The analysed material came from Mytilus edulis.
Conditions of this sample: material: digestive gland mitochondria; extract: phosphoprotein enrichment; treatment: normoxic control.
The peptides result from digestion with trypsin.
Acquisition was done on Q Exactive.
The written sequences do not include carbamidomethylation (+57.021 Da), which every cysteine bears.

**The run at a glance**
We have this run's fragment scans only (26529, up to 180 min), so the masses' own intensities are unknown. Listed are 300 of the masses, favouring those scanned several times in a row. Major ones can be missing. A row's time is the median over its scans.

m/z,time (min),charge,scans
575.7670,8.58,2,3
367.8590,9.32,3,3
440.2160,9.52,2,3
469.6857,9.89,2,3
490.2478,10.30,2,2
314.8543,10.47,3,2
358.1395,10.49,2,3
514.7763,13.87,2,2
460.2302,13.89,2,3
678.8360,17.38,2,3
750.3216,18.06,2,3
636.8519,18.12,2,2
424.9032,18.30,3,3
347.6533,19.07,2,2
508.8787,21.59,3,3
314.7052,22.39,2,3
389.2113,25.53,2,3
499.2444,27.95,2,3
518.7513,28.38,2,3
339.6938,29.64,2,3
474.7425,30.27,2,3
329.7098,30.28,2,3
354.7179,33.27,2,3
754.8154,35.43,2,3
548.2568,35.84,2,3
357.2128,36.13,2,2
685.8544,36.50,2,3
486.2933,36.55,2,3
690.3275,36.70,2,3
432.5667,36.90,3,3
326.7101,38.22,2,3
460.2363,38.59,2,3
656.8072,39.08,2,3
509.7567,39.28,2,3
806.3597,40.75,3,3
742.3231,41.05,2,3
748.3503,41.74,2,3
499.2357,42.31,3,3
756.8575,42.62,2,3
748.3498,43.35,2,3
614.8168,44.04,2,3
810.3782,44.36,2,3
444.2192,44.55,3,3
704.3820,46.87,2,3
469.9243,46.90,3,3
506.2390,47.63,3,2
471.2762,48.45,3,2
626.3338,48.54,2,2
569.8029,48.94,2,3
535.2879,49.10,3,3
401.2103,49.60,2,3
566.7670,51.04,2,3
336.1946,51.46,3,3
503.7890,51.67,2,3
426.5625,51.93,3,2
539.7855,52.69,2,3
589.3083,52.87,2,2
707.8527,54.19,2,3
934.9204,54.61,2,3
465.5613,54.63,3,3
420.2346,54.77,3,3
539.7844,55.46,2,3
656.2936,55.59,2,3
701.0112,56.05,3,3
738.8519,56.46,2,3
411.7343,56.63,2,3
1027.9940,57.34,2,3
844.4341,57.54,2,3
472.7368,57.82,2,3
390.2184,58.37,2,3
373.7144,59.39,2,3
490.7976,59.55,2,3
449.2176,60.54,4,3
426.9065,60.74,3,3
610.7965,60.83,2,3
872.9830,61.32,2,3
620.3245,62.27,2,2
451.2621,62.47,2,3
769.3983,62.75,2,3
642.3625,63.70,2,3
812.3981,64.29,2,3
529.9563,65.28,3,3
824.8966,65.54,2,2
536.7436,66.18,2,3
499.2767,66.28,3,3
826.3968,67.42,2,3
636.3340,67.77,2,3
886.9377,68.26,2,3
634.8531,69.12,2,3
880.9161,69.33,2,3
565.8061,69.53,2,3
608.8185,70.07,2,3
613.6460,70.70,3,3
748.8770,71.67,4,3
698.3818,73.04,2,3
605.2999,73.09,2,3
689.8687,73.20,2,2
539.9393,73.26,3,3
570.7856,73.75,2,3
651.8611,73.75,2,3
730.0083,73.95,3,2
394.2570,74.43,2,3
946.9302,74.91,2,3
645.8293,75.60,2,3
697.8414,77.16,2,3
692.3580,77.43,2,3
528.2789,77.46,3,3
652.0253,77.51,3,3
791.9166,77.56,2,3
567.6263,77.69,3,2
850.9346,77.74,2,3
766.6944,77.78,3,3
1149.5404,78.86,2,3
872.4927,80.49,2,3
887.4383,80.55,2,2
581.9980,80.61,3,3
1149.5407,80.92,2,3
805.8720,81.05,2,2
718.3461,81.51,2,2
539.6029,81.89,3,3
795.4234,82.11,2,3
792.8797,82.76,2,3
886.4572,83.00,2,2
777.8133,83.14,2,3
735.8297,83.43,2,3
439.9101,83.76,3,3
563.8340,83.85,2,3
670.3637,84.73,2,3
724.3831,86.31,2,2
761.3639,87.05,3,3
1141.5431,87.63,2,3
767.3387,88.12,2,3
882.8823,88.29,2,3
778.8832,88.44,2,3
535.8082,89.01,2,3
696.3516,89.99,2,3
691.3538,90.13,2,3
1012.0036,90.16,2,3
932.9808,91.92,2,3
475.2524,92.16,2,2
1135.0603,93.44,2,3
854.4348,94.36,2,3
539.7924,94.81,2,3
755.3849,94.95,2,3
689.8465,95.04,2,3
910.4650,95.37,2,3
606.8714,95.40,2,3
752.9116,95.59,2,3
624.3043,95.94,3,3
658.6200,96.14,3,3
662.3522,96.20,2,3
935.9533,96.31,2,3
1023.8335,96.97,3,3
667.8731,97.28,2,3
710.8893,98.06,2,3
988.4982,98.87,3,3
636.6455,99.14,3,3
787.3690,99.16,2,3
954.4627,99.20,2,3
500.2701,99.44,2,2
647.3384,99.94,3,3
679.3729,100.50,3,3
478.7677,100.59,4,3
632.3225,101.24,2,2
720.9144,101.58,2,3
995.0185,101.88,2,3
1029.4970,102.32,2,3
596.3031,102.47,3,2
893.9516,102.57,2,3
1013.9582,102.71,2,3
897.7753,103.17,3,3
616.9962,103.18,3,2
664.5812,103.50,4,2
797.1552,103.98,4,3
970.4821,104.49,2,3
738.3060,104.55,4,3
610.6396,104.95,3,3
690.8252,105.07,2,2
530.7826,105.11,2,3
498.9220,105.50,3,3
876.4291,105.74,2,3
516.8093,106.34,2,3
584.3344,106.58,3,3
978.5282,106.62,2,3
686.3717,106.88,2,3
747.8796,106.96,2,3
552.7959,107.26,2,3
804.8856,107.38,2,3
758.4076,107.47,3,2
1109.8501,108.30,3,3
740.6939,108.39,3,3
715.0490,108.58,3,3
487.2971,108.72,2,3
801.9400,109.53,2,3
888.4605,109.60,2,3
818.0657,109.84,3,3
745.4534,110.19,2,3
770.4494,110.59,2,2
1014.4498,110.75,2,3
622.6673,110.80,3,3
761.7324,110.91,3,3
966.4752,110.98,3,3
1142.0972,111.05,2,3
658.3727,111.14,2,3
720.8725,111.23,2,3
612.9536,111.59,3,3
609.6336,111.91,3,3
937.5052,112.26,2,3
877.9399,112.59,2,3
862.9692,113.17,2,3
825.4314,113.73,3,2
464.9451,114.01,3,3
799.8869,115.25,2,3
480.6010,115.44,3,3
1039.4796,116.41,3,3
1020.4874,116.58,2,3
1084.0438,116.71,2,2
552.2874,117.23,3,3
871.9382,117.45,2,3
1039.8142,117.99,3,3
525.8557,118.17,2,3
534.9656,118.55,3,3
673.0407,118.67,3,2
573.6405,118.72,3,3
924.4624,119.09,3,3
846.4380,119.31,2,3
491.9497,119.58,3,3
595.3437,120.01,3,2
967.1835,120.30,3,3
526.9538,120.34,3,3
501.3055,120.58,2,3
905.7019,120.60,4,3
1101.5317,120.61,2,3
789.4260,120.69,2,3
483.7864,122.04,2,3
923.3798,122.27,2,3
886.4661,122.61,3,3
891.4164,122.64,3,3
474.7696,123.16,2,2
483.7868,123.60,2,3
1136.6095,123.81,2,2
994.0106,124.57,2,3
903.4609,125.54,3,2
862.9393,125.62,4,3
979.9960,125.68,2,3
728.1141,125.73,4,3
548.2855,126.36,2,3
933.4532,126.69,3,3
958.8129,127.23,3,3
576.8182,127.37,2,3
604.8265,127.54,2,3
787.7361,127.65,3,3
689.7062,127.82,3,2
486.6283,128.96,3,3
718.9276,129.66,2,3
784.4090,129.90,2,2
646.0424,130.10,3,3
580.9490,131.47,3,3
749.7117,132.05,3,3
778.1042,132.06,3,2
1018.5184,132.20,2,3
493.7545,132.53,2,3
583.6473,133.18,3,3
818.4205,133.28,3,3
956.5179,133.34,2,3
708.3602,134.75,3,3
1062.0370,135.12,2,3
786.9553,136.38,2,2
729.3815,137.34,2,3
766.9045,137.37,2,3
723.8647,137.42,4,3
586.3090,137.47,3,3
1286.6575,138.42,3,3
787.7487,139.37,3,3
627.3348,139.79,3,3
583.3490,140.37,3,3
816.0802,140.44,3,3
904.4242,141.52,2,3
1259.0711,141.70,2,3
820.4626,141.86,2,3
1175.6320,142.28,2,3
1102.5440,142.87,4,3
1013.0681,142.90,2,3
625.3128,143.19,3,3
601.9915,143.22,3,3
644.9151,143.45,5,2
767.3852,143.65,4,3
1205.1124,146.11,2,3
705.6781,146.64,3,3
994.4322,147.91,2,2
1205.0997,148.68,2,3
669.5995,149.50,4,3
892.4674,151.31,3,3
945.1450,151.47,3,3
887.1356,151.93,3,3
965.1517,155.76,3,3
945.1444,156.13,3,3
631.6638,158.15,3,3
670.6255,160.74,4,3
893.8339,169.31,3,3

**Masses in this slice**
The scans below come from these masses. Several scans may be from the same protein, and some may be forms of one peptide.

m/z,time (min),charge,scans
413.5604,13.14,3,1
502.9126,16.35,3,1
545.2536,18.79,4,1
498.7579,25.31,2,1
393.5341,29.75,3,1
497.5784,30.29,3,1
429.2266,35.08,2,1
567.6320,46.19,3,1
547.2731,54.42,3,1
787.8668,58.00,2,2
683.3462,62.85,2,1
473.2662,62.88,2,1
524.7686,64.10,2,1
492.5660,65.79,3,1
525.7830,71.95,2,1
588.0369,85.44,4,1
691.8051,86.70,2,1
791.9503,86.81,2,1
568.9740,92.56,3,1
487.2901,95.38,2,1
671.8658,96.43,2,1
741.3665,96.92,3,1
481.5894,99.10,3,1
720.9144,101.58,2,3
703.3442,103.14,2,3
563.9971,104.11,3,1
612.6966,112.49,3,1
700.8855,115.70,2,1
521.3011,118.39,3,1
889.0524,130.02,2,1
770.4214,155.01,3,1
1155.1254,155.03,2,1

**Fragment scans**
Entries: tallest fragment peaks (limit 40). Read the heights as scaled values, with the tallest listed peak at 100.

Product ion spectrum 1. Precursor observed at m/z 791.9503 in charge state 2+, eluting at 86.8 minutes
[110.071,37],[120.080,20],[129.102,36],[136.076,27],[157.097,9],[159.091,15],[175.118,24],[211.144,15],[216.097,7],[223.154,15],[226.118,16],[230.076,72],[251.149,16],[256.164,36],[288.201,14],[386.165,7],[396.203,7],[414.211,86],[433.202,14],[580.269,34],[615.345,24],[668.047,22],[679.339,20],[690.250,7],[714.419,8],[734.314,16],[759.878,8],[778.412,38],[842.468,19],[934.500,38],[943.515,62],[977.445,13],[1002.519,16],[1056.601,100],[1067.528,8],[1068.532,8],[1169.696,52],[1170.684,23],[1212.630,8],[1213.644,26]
Explained peaks:
110.07: imm H
136.08: imm Y
175.12: y1+
223.15: int(LH-CO)
251.15: int(LH)
288.20: y2+
396.20: b3-H2O+
414.21: b3+
615.35: y5+
714.42: y6+
842.47: y7+
943.52: y8+
1056.60: y9+
1169.70: y10+
Possible peptides: {"YLHILTQVPTELR": "99%"}
From: Fibrinogen C-terminal domain-containing protein (MEDL_9847, A0A8S3QI58)

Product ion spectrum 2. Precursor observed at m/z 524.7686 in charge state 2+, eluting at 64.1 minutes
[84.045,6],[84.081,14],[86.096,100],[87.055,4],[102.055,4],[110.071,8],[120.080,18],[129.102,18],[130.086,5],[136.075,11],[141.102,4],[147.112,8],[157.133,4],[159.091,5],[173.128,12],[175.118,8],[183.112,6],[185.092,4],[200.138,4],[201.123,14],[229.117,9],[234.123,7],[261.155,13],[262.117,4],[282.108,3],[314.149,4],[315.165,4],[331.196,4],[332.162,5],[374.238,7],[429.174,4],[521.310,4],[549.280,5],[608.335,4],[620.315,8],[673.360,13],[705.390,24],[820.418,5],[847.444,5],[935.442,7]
Explained peaks:
84.08: imm K-NH3
86.10: imm L/I
87.06: imm N
120.08: imm F
129.10: y1-H2O+
130.09: y1-NH3+
147.11: y1+
185.09: int(PS)
201.12: a2+
229.12: b2+
261.16: y2+
314.15: int(PSF-H2O)
332.16: int(PSF)
374.24: y3+
521.31: y4+
608.34: y5+
705.39: y6+
820.42: y7+
935.44: y8+
Possible peptides: {"IDDPSFINK": "99%"}
From: POR (MEDL_17426, A0A8S3RCN0)

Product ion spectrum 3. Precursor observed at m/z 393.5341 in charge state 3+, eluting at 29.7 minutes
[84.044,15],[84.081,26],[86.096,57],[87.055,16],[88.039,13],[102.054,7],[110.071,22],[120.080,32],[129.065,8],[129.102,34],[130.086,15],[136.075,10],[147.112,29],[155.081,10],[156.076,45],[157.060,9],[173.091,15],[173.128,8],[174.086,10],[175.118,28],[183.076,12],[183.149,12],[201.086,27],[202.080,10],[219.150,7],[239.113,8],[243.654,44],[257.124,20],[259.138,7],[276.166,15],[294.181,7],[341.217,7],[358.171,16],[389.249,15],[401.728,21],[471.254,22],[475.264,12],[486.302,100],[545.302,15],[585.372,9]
Explained peaks:
87.06: a1+
88.04: imm D
120.08: imm F
175.12: y1+
202.08: a2+
401.73: y7++
475.26: y8++
545.30: y5+
Possible peptides: {"NDFTRPSSVR": "90%"}
From: Methyltransferase domain-containing protein (MEDL_40264, A0A8S3T5Y3)

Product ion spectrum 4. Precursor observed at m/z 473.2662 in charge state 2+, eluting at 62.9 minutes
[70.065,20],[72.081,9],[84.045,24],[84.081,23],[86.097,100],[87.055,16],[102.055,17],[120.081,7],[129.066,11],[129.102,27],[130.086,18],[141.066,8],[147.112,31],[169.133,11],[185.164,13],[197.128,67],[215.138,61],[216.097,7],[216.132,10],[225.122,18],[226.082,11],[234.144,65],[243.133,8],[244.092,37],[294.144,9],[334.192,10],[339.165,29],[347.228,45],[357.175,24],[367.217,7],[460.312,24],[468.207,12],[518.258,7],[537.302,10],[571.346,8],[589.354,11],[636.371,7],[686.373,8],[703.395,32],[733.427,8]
Explained peaks:
84.05: imm E-H2O
84.08: imm K-NH3
86.10: imm L/I
87.06: imm N
102.06: a1+
129.10: y1-H2O+
130.09: y1-NH3+
147.11: y1+
215.14: a2+
216.10: int(NE-CO)
216.13: y2-H2O+
225.12: b2-H2O+
226.08: int(NE-H2O)
234.14: y2+
243.13: b2+
244.09: int(NE)
339.17: b3-H2O+
347.23: y3+
357.18: b3+
460.31: y4+
468.21: b4-H2O+
571.35: y5-H2O+
589.35: y5+
686.37: y6-NH3+
703.40: y6+
Possible peptides: {"ELNEILSK": "99%"}
From: Acetyltransferase component of pyruvate dehydrogenase complex (MEDL_46351, A0A8S3TJ82)

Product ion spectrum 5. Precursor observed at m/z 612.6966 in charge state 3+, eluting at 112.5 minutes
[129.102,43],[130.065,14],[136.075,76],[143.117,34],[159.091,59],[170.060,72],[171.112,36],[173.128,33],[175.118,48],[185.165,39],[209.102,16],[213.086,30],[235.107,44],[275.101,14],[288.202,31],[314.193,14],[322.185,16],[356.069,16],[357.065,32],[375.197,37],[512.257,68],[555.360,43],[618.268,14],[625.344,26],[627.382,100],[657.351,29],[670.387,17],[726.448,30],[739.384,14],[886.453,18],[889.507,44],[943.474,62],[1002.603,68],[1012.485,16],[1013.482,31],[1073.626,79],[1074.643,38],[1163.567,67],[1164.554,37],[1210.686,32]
Explained peaks:
136.08: imm Y
143.12: a2+
171.11: b2+
175.12: y1+
288.20: y2+
314.19: y5++
322.19: int(ALH)
627.38: y5+
726.45: y6+
889.51: y7+
1002.60: y8+
1073.63: y9+
1210.69: y10+
Possible peptides: {"VATLGALHALYVPLEIR": "99%"}
From: CARP (MEDL_64383, A0A8S3V3S3)
Likely interfering peptide: WPDFQGYGFNLHAER (3+), giving y3+ 375.20, y4+ 512.26, y6+ 739.38, y7+ 886.45, y8+ 943.47

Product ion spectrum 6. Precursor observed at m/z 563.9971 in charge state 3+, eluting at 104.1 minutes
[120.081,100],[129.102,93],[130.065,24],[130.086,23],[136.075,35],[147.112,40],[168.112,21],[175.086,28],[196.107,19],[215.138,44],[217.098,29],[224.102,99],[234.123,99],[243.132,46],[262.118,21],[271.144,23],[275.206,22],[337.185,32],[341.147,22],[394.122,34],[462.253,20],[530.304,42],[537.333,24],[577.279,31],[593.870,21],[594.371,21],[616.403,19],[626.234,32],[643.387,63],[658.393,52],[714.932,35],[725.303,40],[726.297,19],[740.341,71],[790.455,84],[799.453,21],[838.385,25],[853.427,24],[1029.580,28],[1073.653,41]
Explained peaks:
120.08: imm F
129.10: y1-H2O+
130.09: y1-NH3+
147.11: y1+
234.12: a2+
262.12: b2+
275.21: y2+
537.33: y9++
593.87: y10++
594.37: y10++ iso1
616.40: y5+
658.39: y11++
714.93: y12++
1073.65: y9+
Possible peptides: {"NFLELSELKEVLKK": "99%"}
From: V-type proton ATPase subunit a (MEDL_43983, A0A8S3TBN6)
Likely interfering peptide: DNGMHAVIIYDDLSK (3+), giving y4+ 462.25, y5+ 577.28, b6+ 626.23, b7+ 725.30, y6+ 740.34, b8+ 838.39, y7+ 853.43

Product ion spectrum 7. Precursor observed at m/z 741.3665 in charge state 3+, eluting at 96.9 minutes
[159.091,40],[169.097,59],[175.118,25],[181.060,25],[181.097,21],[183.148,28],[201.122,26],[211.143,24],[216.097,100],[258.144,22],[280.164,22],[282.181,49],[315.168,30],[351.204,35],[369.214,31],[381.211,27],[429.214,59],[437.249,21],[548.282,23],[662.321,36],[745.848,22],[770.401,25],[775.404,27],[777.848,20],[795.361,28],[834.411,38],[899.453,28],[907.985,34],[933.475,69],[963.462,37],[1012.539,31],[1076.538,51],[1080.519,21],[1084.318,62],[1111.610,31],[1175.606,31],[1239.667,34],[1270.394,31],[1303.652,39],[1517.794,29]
Explained peaks:
159.09: imm W
169.10: b2-H2O+
258.14: y2-NH3+
282.18: b3-H2O+
315.17: int(INS)
369.21: int(SLPA)
548.28: y4+
662.32: y5+
745.85: y13-CH4SO++
775.40: y6+
777.85: y13++
933.48: y8+
1080.52: y9+
Possible peptides: {"VSLPALSPTM[Oxidation]EM[Oxidation]GTINSWQK": "90%"}
From: Acetyltransferase component of pyruvate dehydrogenase complex (MEDL_46351, A0A8S3TJ82)

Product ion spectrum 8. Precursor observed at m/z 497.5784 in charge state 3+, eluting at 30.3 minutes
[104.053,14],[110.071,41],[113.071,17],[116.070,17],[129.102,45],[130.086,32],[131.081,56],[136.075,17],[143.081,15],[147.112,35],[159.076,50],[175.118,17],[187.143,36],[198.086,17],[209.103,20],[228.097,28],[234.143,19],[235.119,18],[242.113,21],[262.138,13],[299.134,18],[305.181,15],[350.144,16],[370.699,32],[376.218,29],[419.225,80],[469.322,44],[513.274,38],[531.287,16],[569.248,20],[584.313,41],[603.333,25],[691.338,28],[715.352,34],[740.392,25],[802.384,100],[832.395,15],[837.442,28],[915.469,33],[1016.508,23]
Explained peaks:
104.05: imm M
110.07: imm H
129.10: y1-H2O+
130.09: y1-NH3+
131.08: a2+
143.08: int(AA)
147.11: y1+
159.08: b2+
209.10: int(AH)
234.14: y2+
242.11: b3-H2O+
299.13: b4-H2O+
305.18: y3+
376.22: y4+
513.27: y5+
584.31: y6+
715.35: y7+
802.38: y8+
915.47: y9+
1016.51: y10+
Possible peptides: {"ASTGSATLSMAHAASK": "99%"}
From: Malate dehydrogenase, mitochondrial (MEDL_62807, A0A8S3V8Q7)

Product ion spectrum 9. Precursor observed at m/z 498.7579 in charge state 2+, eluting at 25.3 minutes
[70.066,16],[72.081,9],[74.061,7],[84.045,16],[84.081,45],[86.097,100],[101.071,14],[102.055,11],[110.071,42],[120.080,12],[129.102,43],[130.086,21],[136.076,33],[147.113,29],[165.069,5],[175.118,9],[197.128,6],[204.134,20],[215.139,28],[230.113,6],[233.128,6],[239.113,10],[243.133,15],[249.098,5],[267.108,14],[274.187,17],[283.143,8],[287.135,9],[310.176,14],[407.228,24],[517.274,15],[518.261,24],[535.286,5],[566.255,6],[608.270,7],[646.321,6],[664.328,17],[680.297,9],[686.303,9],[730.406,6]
Explained peaks: no ion series assigned
Possible peptides: no confident match

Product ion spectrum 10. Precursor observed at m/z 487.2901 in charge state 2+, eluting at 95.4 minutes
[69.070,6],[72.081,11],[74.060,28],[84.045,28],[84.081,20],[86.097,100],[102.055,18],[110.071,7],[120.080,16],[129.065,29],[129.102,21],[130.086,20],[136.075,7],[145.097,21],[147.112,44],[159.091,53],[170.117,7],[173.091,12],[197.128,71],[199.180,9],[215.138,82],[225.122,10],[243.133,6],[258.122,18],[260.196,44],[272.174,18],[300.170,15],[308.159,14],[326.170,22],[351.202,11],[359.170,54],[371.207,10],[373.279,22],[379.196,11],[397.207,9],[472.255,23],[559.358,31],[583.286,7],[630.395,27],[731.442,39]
Explained peaks:
74.06: imm T
84.05: imm E-H2O
84.08: imm K-NH3
86.10: imm L/I
102.06: a1+
129.10: y1-H2O+
130.09: y1-NH3+
145.10: int(TA-CO)
147.11: y1+
159.09: imm W
173.09: int(TA)
215.14: a2+
225.12: b2-H2O+
243.13: b2+
258.12: int(AW)
260.20: y2+
272.17: int(WI-CO)
300.17: int(WI)
326.17: b3-H2O+
359.17: int(TAW)
371.21: int(AWI)
373.28: y3+
397.21: b4-H2O+
472.26: int(ITAW)
559.36: y4+
583.29: b5-H2O+
630.40: y5+
731.44: y6+
Possible peptides: {"EITAWIIK": "99%"}
From: V-type proton ATPase subunit a (MEDL_43983, A0A8S3TBN6)

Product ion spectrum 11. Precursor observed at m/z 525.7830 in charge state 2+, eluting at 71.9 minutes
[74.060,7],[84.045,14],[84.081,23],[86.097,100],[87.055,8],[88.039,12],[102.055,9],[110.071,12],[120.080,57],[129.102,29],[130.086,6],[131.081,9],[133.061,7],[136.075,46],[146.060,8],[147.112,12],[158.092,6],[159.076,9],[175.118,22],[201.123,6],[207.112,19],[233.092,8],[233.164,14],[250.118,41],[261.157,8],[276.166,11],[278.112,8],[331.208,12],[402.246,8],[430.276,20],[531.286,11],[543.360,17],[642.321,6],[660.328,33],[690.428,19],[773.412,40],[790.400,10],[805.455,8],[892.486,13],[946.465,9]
Explained peaks:
86.10: imm L/I
88.04: imm D
120.08: imm F
131.08: a2+
158.09: y1-NH3+
159.08: b2+
175.12: y1+
233.16: int(FI-CO)
261.16: int(FI)
331.21: y3+
430.28: y4+
543.36: y5+
690.43: y6+
805.46: y7+
892.49: y8+
Possible peptides: {"ASSDFIVGVR": "99%"}
From: ACAP (MEDL_66527, A0A8S3VE95)
Likely interfering peptide: NYLEELNR (2+), giving b2+ 278.11, y3+ 402.25, y4+ 531.29, y5+ 660.33, y6+ 773.41

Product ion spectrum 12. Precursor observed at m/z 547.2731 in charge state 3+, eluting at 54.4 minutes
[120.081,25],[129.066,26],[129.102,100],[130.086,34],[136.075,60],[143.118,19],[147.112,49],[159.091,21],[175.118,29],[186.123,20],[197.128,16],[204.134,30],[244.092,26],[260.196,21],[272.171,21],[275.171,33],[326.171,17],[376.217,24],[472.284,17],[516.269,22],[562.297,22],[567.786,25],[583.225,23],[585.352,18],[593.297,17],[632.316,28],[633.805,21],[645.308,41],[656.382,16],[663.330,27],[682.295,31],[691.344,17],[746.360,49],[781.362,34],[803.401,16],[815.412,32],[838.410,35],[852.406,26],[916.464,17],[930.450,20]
Explained peaks:
175.12: y1+
272.17: y2+
472.28: y4+
583.23: b5+
632.32: y5+
682.30: b6+
746.36: y6+
781.36: b7+
Possible peptides: {"MANHEVVINCSIPR": "99%"}
From: ENAH (MEDL_17985, A0A8S3R2S3)

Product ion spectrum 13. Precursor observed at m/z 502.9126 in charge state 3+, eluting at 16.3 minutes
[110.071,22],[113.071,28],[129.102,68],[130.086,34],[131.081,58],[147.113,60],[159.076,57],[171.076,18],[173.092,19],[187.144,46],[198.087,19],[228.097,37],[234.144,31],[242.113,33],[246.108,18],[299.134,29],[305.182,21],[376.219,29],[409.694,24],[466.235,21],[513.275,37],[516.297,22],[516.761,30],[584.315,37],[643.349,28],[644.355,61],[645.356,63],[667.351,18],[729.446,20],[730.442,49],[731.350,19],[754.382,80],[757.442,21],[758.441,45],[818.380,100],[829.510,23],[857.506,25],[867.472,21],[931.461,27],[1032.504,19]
Relative to scan 8, the neutral mass is about 16.00 Da heavier. The peaks in common include that scan's b2+, y1+, y2+, y3+, y4+, y5+ and y6+. Moved by the same mass: scan 8's y7+ to 731.35, y8+ to 818.38, y9+ to 931.46, y10+ to 1032.50.
Explained peaks:
110.07: imm H
129.10: y1-H2O+
130.09: y1-NH3+
131.08: a2+
147.11: y1+
159.08: b2+
173.09: int(AT)
228.10: int(STG-H2O)
234.14: y2+
242.11: b3-H2O+
246.11: int(STG)
299.13: b4-H2O+
305.18: y3+
376.22: y4+
409.69: y8++
466.24: y9++
513.28: y5+
516.76: y10++
584.32: y6+
667.35: y7-CH4SO+
731.35: y7+
754.38: y8-CH4SO+
818.38: y8+
867.47: y9-CH4SO+
931.46: y9+
1032.50: y10+
Possible peptides: {"ASTGSATLSM[Oxidation]AHAASK": "99%"}
From: Malate dehydrogenase, mitochondrial (MEDL_62807, A0A8S3V8Q7)

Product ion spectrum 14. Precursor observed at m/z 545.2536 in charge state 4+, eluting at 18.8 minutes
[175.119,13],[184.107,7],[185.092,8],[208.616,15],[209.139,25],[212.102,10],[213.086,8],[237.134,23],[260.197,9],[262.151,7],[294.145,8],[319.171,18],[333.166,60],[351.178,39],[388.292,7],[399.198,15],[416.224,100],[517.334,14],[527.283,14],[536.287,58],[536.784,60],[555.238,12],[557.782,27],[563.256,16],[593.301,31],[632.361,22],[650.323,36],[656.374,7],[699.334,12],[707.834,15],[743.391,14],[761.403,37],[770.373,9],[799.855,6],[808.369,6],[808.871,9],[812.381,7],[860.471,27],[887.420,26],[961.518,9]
Explained peaks:
175.12: y1+
184.11: int(NP-CO)
185.09: int(PS)
208.62: y4++
209.14: a2+
212.10: int(NP)
213.09: int(PD)
237.13: b2+
262.15: y2+
319.17: y3+
333.17: b3-H2O+
351.18: b3+
399.20: y4-NH3+
416.22: y4+
557.78: y11++
563.26: b5+
593.30: y12++
650.32: y13++
707.83: y14++
799.86: y16-NH3++
808.37: y16++
808.87: y16++ iso1
887.42: y9+
Possible peptides: {"HVNPDSNDNAARPSSAEPGSR": "99%"}
From: ENAH (MEDL_17985, A0A8S3R2S3)

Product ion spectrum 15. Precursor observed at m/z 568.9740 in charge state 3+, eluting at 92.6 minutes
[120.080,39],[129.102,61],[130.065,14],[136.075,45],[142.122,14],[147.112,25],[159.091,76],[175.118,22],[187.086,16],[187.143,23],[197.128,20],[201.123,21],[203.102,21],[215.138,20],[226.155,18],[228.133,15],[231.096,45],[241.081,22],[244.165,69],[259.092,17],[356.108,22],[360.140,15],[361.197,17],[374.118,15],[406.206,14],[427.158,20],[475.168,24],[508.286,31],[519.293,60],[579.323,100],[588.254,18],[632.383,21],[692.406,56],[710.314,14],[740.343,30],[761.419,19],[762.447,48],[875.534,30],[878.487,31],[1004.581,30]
Explained peaks:
129.10: y1-H2O+
136.08: imm Y
147.11: y1+
187.14: a2+
197.13: b2-H2O+
215.14: b2+
226.16: y2-H2O+
228.13: int(IGG)
244.17: y2+
356.11: int(EED-H2O)
360.14: int(TEE)
374.12: int(EED)
406.21: int(GGYK)
475.17: int(TEED)
588.25: b5+
762.45: y7+
875.53: y8+
1004.58: y9+
Possible peptides: {"ITEEDIEIGGYKIPK": "99%"}
From: CYP3A (MEDL_13634, A0A8S3QVL4)

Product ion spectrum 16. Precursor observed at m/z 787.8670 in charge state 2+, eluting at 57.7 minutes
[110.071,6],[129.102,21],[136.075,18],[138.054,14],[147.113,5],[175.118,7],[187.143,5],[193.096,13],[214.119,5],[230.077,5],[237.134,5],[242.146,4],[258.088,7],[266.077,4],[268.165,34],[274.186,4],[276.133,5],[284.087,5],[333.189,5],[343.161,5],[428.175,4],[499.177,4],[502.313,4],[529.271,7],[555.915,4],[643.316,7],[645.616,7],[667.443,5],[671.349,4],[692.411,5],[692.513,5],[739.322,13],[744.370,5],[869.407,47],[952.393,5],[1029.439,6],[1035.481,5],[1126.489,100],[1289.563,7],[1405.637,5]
Explained peaks:
136.08: imm Y
175.12: y1+
258.09: int(PC)
268.17: b3-H2O+
529.27: y4+
643.32: y5+
869.41: y7+
1029.44: y8+
1126.49: y9+
1289.56: y10+
Possible peptides: {"ATLYPCPENPQER": "99%"}
From: V-type proton ATPase subunit a (MEDL_43983, A0A8S3TBN6)

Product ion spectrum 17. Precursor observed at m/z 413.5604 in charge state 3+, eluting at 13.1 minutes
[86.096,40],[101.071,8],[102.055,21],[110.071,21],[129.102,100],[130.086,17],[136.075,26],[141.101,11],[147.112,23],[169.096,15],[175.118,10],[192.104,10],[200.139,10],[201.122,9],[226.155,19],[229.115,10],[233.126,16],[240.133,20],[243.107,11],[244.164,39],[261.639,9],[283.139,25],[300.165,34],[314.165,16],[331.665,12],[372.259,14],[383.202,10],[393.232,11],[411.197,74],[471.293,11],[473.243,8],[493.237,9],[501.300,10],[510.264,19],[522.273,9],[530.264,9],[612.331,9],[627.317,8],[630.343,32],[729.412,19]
Explained peaks:
86.10: imm L/I
102.06: imm E
110.07: imm H
129.10: y1-H2O+
130.09: y1-NH3+
147.11: y1+
261.64: b4++
300.17: y6-H2O++
393.23: b3+
522.27: b4+
Possible peptides: {"VRHEVADNIGK as its M+1 isotope": "45%", "another sequence or form": "55%"}
From: CYP3A (MEDL_13634, A0A8S3QVL4), if the peptide is right

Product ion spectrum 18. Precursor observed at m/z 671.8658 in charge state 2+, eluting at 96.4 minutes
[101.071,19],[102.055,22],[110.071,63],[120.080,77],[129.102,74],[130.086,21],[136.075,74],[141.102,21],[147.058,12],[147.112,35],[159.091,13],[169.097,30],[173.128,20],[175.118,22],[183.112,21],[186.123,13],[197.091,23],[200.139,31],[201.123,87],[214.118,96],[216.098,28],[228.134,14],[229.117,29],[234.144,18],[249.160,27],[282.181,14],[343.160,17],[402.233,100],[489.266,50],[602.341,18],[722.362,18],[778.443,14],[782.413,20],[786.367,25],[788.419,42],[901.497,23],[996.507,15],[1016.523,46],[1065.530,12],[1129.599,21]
Explained peaks:
129.10: y1-H2O+
130.09: y1-NH3+
147.11: y1+
186.12: a2+
197.09: b2-NH3+
214.12: b2+
234.14: y2+
343.16: int(NID)
402.23: y4+
489.27: y5+
788.42: y8+
901.50: y9+
1016.52: y10+
1129.60: y11+
Possible peptides: {"VNIDLDALSPASK": "99%"}
From: Epsin-1,ENTH domain-containing protein C794.11c,Epsin,ENTH domain-containing protein 1,Epsin-2,Epsin-3,Clathrin interactor 1 (MEDL_34640, A0A8S3SKC7)

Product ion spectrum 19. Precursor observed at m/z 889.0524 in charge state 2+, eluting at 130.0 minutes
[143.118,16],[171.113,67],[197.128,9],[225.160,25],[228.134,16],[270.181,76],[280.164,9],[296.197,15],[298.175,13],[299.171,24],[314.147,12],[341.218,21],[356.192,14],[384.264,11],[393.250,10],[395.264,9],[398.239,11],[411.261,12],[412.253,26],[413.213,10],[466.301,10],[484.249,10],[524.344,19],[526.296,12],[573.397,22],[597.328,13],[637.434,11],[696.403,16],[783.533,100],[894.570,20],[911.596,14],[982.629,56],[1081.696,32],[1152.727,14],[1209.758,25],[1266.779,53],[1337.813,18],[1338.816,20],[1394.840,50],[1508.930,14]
Explained peaks:
143.12: a2+
171.11: b2+
228.13: int(GAV)
270.18: b3+
280.16: int(PLS-H2O)
298.18: int(PLS)
299.17: int(VAQ)
341.22: int(AVLG)
411.26: int(PLSL)
524.34: int(PLSLL)
573.40: y5+
696.40: b9+
783.53: y7+
894.57: y8-NH3+
911.60: y8+
982.63: y9+
1081.70: y10+
1152.73: y11+
1209.76: y12+
1266.78: y13+
1337.81: y14+
1338.82: y14+ iso1
1394.84: y15+
Possible peptides: {"VAVLGAGGAVAQPLSLLLK": "99%"}
From: Malate dehydrogenase, mitochondrial (MEDL_62807, A0A8S3V8Q7)

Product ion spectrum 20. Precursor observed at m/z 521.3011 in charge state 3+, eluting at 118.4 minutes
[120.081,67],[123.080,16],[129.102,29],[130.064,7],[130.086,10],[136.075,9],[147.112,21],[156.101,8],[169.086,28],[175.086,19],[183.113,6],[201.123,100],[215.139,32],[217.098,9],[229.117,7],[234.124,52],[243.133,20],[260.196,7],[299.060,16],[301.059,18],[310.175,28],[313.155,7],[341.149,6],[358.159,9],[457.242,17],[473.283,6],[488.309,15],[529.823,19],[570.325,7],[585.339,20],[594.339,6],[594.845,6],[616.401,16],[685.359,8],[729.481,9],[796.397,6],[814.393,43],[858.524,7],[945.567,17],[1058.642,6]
Against scan 6, the neutral mass is about 128.09 Da lighter. Shared peaks include scan 6's y1+. Shifted by that mass, divided by the ion's charge: that scan's y5+ to 488.31 (y4+ here), y9+ to 945.57 (y8+ here), y9++ to 473.28 (y8++ here), y10++ to 529.82 (y9++ here), y11++ to 594.34 (y10++ here).
Explained peaks:
120.08: imm F
129.10: y1-H2O+
130.09: y1-NH3+
147.11: y1+
234.12: a2+
260.20: y2+
473.28: y8++
488.31: y4+
529.82: y9++
585.34: y10-H2O++
594.34: y10++
594.85: y10++ iso1
616.40: y5+
729.48: y6+
858.52: y7+
945.57: y8+
1058.64: y9+
Possible peptides: {"NFLELSELKEVLK": "99%"}
From: V-type proton ATPase subunit a (MEDL_43983, A0A8S3TBN6)

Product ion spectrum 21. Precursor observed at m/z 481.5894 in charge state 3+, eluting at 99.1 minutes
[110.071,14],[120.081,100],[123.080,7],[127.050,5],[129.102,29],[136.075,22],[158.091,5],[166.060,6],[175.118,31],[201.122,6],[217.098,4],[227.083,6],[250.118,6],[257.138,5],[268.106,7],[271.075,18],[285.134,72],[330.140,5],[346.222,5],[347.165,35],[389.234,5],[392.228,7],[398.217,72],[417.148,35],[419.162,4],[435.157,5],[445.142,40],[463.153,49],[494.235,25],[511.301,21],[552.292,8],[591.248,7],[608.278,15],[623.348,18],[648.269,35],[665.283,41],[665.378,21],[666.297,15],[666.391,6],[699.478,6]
Explained peaks:
110.07: imm H
120.08: imm F
158.09: y1-NH3+
175.12: y1+
257.14: a2+
285.13: b2+
330.14: y3-NH3+
347.17: y3+
398.22: b3+
494.24: y4+
511.30: b4+
591.25: y5-NH3+
608.28: y5+
648.27: y6-NH3+
665.38: b6+
Possible peptides: {"FHILPGIGNFGDR": "99%"}
From: Uridine kinase (MEDL_8648, A0A8S3Q9B0)

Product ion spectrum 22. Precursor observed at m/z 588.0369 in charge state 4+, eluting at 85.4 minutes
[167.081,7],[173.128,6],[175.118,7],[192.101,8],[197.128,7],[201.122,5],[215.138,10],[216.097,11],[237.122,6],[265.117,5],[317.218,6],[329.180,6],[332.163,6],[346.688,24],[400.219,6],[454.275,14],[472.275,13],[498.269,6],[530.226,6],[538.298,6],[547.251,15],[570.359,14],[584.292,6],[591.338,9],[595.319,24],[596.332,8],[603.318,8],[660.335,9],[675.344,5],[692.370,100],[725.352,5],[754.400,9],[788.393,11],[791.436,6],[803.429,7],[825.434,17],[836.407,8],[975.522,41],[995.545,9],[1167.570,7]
Explained peaks:
237.12: a2+
265.12: b2+
317.22: y3+
454.28: y4+
498.27: y9++
584.29: y11++
591.34: y5+
725.35: y15-NH3++
754.40: y6+
825.43: y7+
995.55: y9+
1167.57: y11+
Possible peptides: {"YTLSVDGFGGNAGDGLAYHHGLK": "90%"}
From: Fibrinogen C-terminal domain-containing protein (MEDL_9847, A0A8S3QI58)
Likely interfering peptide: TNLAM[Oxidation]LQPSVPGYTVR (3+), giving y1+ 175.12, b2+ 216.10, b3+ 329.18, b4+ 400.22, y4+ 538.30, b5+ 547.25, y5+ 595.32, b6+ 660.34, y6+ 692.37, b7+ 788.39, y7+ 791.44, y9+ 975.52

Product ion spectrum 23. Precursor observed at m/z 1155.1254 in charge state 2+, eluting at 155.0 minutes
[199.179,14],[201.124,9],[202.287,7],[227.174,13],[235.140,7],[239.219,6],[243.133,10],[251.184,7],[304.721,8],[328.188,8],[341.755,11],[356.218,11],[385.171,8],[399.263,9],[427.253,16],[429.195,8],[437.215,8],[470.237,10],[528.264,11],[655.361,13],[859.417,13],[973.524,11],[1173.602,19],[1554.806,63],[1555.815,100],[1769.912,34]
Explained peaks:
199.18: a2+
227.17: b2+
328.19: int(LDV)
356.22: b3+
427.25: b4+
429.20: int(EALD)
470.24: int(PWVS)
655.36: b6+
859.42: y7+
1554.81: y13+
1555.82: y13+ iso1
Possible peptides: {"IIEALDVPWVSLLSLDSFYK as its M+1 isotope": "90%"}
From: Uridine kinase (MEDL_8648, A0A8S3Q9B0)

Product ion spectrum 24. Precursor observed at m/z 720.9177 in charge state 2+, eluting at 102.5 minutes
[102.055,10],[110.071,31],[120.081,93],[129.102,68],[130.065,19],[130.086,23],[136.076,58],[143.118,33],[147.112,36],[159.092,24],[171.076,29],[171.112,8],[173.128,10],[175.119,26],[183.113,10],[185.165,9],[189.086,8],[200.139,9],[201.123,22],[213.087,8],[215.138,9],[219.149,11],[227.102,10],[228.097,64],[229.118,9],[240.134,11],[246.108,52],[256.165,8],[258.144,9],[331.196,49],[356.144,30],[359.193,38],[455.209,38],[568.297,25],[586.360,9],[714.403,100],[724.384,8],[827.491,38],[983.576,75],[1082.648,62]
Explained peaks:
102.06: imm E
129.10: y1-H2O+
130.09: y1-NH3+
143.12: int(GI-CO)
147.11: y1+
171.08: b2-H2O+
171.11: int(GI)
189.09: b2+
201.12: int(EV-CO)
227.10: int(PE)
228.10: b3-H2O+
229.12: int(EV)
240.13: int(SGI-H2O)
246.11: b3+
256.17: int(VGV)
258.14: int(SGI)
331.20: a4+
356.14: int(PEE)
359.19: b4+
568.30: int(PEEVL)
714.40: y6+
827.49: y7+
983.58: y9+
1082.65: y10+
Possible peptides: {"TSGIVGVLPEEVLK": "99%"}
From: ubiquitinyl hydrolase 1 (MEDL_57786, A0A8S3USM6)

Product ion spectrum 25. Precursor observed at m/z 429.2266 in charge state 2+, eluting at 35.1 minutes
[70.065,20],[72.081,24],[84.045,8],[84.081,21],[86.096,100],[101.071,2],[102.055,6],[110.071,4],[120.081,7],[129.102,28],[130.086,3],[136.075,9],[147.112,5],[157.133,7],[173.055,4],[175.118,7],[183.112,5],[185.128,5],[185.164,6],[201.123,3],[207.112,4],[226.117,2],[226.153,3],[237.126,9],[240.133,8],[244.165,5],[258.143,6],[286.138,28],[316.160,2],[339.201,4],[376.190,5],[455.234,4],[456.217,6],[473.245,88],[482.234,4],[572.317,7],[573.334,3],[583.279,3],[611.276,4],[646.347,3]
Explained peaks:
84.08: imm K-NH3
86.10: imm L/I
120.08: imm F
129.10: y1-H2O+
130.09: y1-NH3+
147.11: y1+
183.11: b2-H2O+
201.12: b2+
Possible peptides: {"ISFSTSSK as its M+1 isotope": "20%", "KEGGNQPK": "5%", "another sequence or form": "75%"}
Another sequence also explains some of the peaks.
From: Uridine kinase (MEDL_8648, A0A8S3Q9B0), if the peptide is right

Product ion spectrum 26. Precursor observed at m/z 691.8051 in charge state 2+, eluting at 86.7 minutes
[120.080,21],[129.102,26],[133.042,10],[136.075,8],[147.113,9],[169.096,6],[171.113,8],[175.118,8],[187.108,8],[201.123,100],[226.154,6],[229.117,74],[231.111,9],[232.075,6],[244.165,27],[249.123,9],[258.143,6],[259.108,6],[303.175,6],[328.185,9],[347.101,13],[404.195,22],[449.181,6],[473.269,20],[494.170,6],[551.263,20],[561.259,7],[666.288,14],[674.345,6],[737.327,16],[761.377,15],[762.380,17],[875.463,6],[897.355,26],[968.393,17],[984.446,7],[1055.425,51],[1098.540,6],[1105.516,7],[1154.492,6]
Explained peaks:
120.08: imm F
129.10: y1-H2O+
133.04: imm C(cam)
147.11: y1+
169.10: int(VS-H2O)
187.11: int(VS)
201.12: a2+
226.15: y2-H2O+
229.12: b2+
232.08: int(AC)
244.17: y2+
258.14: int(VSA)
328.19: b3+
347.10: int(CAD)
404.20: y3+
449.18: y7++
494.17: int(CADF)
551.26: y4+
666.29: y5+
737.33: y6+
897.36: y7+
968.39: y8+
1055.43: y9+
1154.49: y10+
Possible peptides: {"DLVSACADFCPK": "99%"}
From: Malate dehydrogenase, mitochondrial (MEDL_62807, A0A8S3V8Q7)

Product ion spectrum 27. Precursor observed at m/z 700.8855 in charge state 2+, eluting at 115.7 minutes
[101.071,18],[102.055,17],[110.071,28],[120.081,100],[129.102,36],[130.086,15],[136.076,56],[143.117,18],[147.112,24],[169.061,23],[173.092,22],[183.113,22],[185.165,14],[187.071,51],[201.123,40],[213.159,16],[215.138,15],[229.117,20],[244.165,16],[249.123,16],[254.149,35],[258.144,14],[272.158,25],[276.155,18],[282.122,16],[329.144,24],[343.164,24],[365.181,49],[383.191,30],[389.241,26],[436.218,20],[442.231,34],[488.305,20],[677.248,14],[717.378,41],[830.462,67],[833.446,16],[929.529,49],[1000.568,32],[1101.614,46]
Explained peaks:
102.06: imm E
129.10: y1-H2O+
130.09: y1-NH3+
147.11: y1+
258.14: y2-H2O+
276.16: y2+
389.24: y3+
488.31: y4+
830.46: y7+
929.53: y8+
Possible peptides: {"SVSTPVNIDVLEK": "95%"}
From: Reverse transcriptase domain-containing protein (MEDL_62049, A0A8S3UZ05)

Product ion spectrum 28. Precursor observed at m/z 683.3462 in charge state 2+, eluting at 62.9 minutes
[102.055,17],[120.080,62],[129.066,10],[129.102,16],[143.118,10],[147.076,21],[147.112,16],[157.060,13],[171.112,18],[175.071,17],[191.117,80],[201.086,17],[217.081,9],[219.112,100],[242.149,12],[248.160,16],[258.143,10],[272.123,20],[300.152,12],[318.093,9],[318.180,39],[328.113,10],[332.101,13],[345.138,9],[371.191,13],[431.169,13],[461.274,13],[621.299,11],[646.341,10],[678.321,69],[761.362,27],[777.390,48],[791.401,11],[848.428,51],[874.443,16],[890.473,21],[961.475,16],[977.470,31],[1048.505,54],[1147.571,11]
Explained peaks:
102.06: imm E
120.08: imm F
129.10: y1-H2O+
143.12: int(VA-CO)
147.11: y1+
171.11: int(VA)
191.12: a2+
201.09: int(AE)
219.11: b2+
248.16: y2+
272.12: int(AEA)
300.15: int(VAE)
318.18: b3+
332.10: int(GCN)
371.19: int(VAEA)
431.17: int(VGCN)
461.27: y4+
621.30: y5+
678.32: y6+
777.39: y7+
848.43: y8+
977.47: y9+
1048.51: y10+
1147.57: y11+
Possible peptides: {"AFVAEAVGCNVTK": "99%"}
From: Malate dehydrogenase, mitochondrial (MEDL_62807, A0A8S3V8Q7)
Likely interfering peptide: SSDDSLDEELQK (2+), giving b2+ 175.07, y5+ 646.34, y6+ 761.36, y7+ 874.44, y8+ 961.48

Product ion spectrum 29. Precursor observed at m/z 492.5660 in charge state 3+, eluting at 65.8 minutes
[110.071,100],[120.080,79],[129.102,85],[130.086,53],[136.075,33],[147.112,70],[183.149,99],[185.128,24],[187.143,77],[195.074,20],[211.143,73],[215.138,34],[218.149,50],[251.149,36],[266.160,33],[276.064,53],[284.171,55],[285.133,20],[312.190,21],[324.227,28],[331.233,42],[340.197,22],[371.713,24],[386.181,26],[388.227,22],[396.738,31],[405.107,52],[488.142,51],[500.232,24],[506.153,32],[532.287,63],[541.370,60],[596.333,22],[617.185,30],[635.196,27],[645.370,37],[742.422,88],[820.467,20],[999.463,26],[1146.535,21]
Explained peaks:
110.07: imm H
120.08: imm F
129.10: y1-H2O+
130.09: y1-NH3+
147.11: y1+
183.15: int(PI-CO)
187.14: int(IT-CO)
211.14: int(PI)
215.14: int(IT)
266.16: y2-H2O+
276.06: b2+
284.17: y2+
285.13: int(FH)
312.19: int(PIT)
371.71: y6++
386.18: int(TFH)
405.11: b3+
488.14: b4-H2O+
506.15: b4+
532.29: y4+
617.19: b5-H2O+
635.20: b5+
645.37: y5+
742.42: y6+
Possible peptides: {"CDETEVPITFHK": "99%"}
From: CYP3A (MEDL_13634, A0A8S3QVL4)

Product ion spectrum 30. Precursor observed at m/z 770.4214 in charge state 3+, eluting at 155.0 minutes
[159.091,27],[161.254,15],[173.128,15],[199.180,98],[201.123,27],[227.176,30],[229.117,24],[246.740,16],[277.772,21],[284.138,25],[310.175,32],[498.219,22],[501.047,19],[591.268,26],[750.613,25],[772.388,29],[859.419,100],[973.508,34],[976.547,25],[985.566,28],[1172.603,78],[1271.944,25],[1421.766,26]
Explained peaks:
159.09: imm W
173.13: int(SL-CO)
199.18: a2+
201.12: int(SL)
227.18: b2+
229.12: int(LD)
284.14: int(PW)
310.18: y2+
772.39: y6+
859.42: y7+
Possible peptides: {"IIEALDVPWVSLLSLDSFYK as its M+1 isotope": "90%"}
From: Uridine kinase (MEDL_8648, A0A8S3Q9B0)

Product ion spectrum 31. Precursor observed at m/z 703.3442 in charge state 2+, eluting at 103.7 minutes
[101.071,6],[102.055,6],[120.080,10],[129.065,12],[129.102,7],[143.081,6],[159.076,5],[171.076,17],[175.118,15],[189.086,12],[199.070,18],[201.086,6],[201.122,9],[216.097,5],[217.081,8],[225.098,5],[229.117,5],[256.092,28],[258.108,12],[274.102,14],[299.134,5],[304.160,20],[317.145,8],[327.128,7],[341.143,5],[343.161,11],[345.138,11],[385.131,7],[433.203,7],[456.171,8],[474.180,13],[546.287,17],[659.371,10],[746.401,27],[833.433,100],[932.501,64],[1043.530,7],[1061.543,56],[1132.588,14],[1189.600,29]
Explained peaks: no ion series assigned
Possible peptides: no peptide assigned

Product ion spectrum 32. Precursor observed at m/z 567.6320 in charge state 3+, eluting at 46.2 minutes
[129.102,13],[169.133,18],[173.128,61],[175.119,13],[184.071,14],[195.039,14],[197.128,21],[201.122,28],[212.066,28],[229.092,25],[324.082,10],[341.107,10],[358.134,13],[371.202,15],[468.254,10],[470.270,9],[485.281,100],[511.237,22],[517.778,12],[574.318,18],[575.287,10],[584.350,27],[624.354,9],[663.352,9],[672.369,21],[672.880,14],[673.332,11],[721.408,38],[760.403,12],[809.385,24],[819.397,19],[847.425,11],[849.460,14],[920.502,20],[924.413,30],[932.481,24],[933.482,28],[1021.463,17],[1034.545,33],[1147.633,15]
Explained peaks:
169.13: int(PV-CO)
175.12: y1+
197.13: int(PV)
212.07: b2-NH3+
229.09: b2+
341.11: b3-NH3+
358.13: b3+
371.20: y3-NH3+
468.25: y4-NH3+
485.28: y4+
517.78: y9++
574.32: y10++
584.35: y5+
721.41: y6+
849.46: y7+
920.50: y8+
1034.55: y9+
1147.63: y10+
Possible peptides: {"NNEPVINAQHVPVNR": "99%"}
From: Polypeptide N-acetylgalactosaminyltransferase (MEDL_27625, A0A8S3RZH6)
Likely interfering peptide: IPDSFQNSAR (2+), giving y5+ 575.29, y7+ 809.39, y8+ 924.41, y9+ 1021.46

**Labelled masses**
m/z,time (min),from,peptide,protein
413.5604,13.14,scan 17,VRHEVADNIGK as its M+1 isotope (only a guess),"CYP3A (A0A8S3QVL4), if the peptide is right"
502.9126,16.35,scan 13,ASTGSATLSM[Oxidation]AHAASK,"Malate dehydrogenase, mitochondrial (A0A8S3V8Q7)"
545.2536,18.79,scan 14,HVNPDSNDNAARPSSAEPGSR,ENAH (A0A8S3R2S3)
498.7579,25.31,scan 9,unlabelled,-
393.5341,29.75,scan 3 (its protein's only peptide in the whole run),NDFTRPSSVR,Methyltransferase domain-containing protein (A0A8S3T5Y3) (rests on one peptide)
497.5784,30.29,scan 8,ASTGSATLSMAHAASK,"Malate dehydrogenase, mitochondrial (A0A8S3V8Q7)"
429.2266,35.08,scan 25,ISFSTSSK as its M+1 isotope (only a guess),"Uridine kinase (A0A8S3Q9B0), if the peptide is right"
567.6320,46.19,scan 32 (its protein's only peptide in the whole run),NNEPVINAQHVPVNR,Polypeptide N-acetylgalactosaminyltransferase (A0A8S3RZH6) (rests on one peptide)
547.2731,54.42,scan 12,MANHEVVINCSIPR,ENAH (A0A8S3R2S3)
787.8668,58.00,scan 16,ATLYPCPENPQER,V-type proton ATPase subunit a (A0A8S3TBN6)
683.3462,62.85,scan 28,AFVAEAVGCNVTK,"Malate dehydrogenase, mitochondrial (A0A8S3V8Q7)"
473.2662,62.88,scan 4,ELNEILSK,Acetyltransferase component of pyruvate dehydrogenase complex (A0A8S3TJ82)
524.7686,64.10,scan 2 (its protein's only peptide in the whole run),IDDPSFINK,POR (A0A8S3RCN0) (rests on one peptide)
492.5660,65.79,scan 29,CDETEVPITFHK,CYP3A (A0A8S3QVL4)
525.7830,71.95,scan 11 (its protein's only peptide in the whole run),ASSDFIVGVR,ACAP (A0A8S3VE95) (rests on one peptide)
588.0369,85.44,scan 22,YTLSVDGFGGNAGDGLAYHHGLK,Fibrinogen C-terminal domain-containing protein (A0A8S3QI58)
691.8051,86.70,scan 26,DLVSACADFCPK,"Malate dehydrogenase, mitochondrial (A0A8S3V8Q7)"
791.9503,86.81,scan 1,YLHILTQVPTELR,Fibrinogen C-terminal domain-containing protein (A0A8S3QI58)
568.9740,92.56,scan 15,ITEEDIEIGGYKIPK,CYP3A (A0A8S3QVL4)
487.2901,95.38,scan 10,EITAWIIK,V-type proton ATPase subunit a (A0A8S3TBN6)
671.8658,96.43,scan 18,VNIDLDALSPASK,"Epsin-1,ENTH domain-containing protein C794.11c,Epsin,ENTH domain-containing protein 1,Epsin-2,Epsin-3,Clathrin interactor 1 (A0A8S3SKC7)"
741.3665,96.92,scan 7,VSLPALSPTM[Oxidation]EM[Oxidation]GTINSWQK,Acetyltransferase component of pyruvate dehydrogenase complex (A0A8S3TJ82)
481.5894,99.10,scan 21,FHILPGIGNFGDR,Uridine kinase (A0A8S3Q9B0)
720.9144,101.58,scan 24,TSGIVGVLPEEVLK,ubiquitinyl hydrolase 1 (A0A8S3USM6)
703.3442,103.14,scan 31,unlabelled,-
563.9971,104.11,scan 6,NFLELSELKEVLKK,V-type proton ATPase subunit a (A0A8S3TBN6)
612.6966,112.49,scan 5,VATLGALHALYVPLEIR,CARP (A0A8S3V3S3)
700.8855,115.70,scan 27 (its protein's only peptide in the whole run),SVSTPVNIDVLEK,Reverse transcriptase domain-containing protein (A0A8S3UZ05) (rests on one peptide)
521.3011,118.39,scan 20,NFLELSELKEVLK,V-type proton ATPase subunit a (A0A8S3TBN6)
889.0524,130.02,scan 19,VAVLGAGGAVAQPLSLLLK,"Malate dehydrogenase, mitochondrial (A0A8S3V8Q7)"
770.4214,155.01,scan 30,IIEALDVPWVSLLSLDSFYK as its M+1 isotope,Uridine kinase (A0A8S3Q9B0)
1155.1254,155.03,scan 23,IIEALDVPWVSLLSLDSFYK as its M+1 isotope,Uridine kinase (A0A8S3Q9B0)

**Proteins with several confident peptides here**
- Scans 1 and 22: 2 peptides of Fibrinogen C-terminal domain-containing protein (MEDL_9847, A0A8S3QI58). These scans cover residues 91-103 and 130-152 of its 225 residues.
- Scans 4 and 7: 2 peptides of Acetyltransferase component of pyruvate dehydrogenase complex (MEDL_46351, A0A8S3TJ82). These scans cover residues 70-89 and 314-321 of its 495 residues.
- Scans 6, 10, 16 and 20: 4 peptides of V-type proton ATPase subunit a (MEDL_43983, A0A8S3TBN6). These scans cover residues 122-135, 243-255 and 290-297 of its 715 residues.
- Scans 8, 13, 19, 26 and 28: 4 peptides of Malate dehydrogenase, mitochondrial (MEDL_62807, A0A8S3V8Q7). These scans cover residues 32-50, 128-139, 184-196 and 246-261 of its 341 residues.
- Scans 12 and 14: 2 peptides of ENAH (MEDL_17985, A0A8S3R2S3). These scans cover residues 58-71 and 285-305 of its 440 residues.
- Scans 15 and 29: 2 peptides of CYP3A (MEDL_13634, A0A8S3QVL4). These scans cover residues 391-405 and 483-494 of its 577 residues. Scan 17 may belong here too.
- Scans 21, 23 and 30: 2 peptides of Uridine kinase (MEDL_8648, A0A8S3Q9B0). These scans cover residues 123-142 and 522-534 of its 567 residues. Scan 25 may belong here too.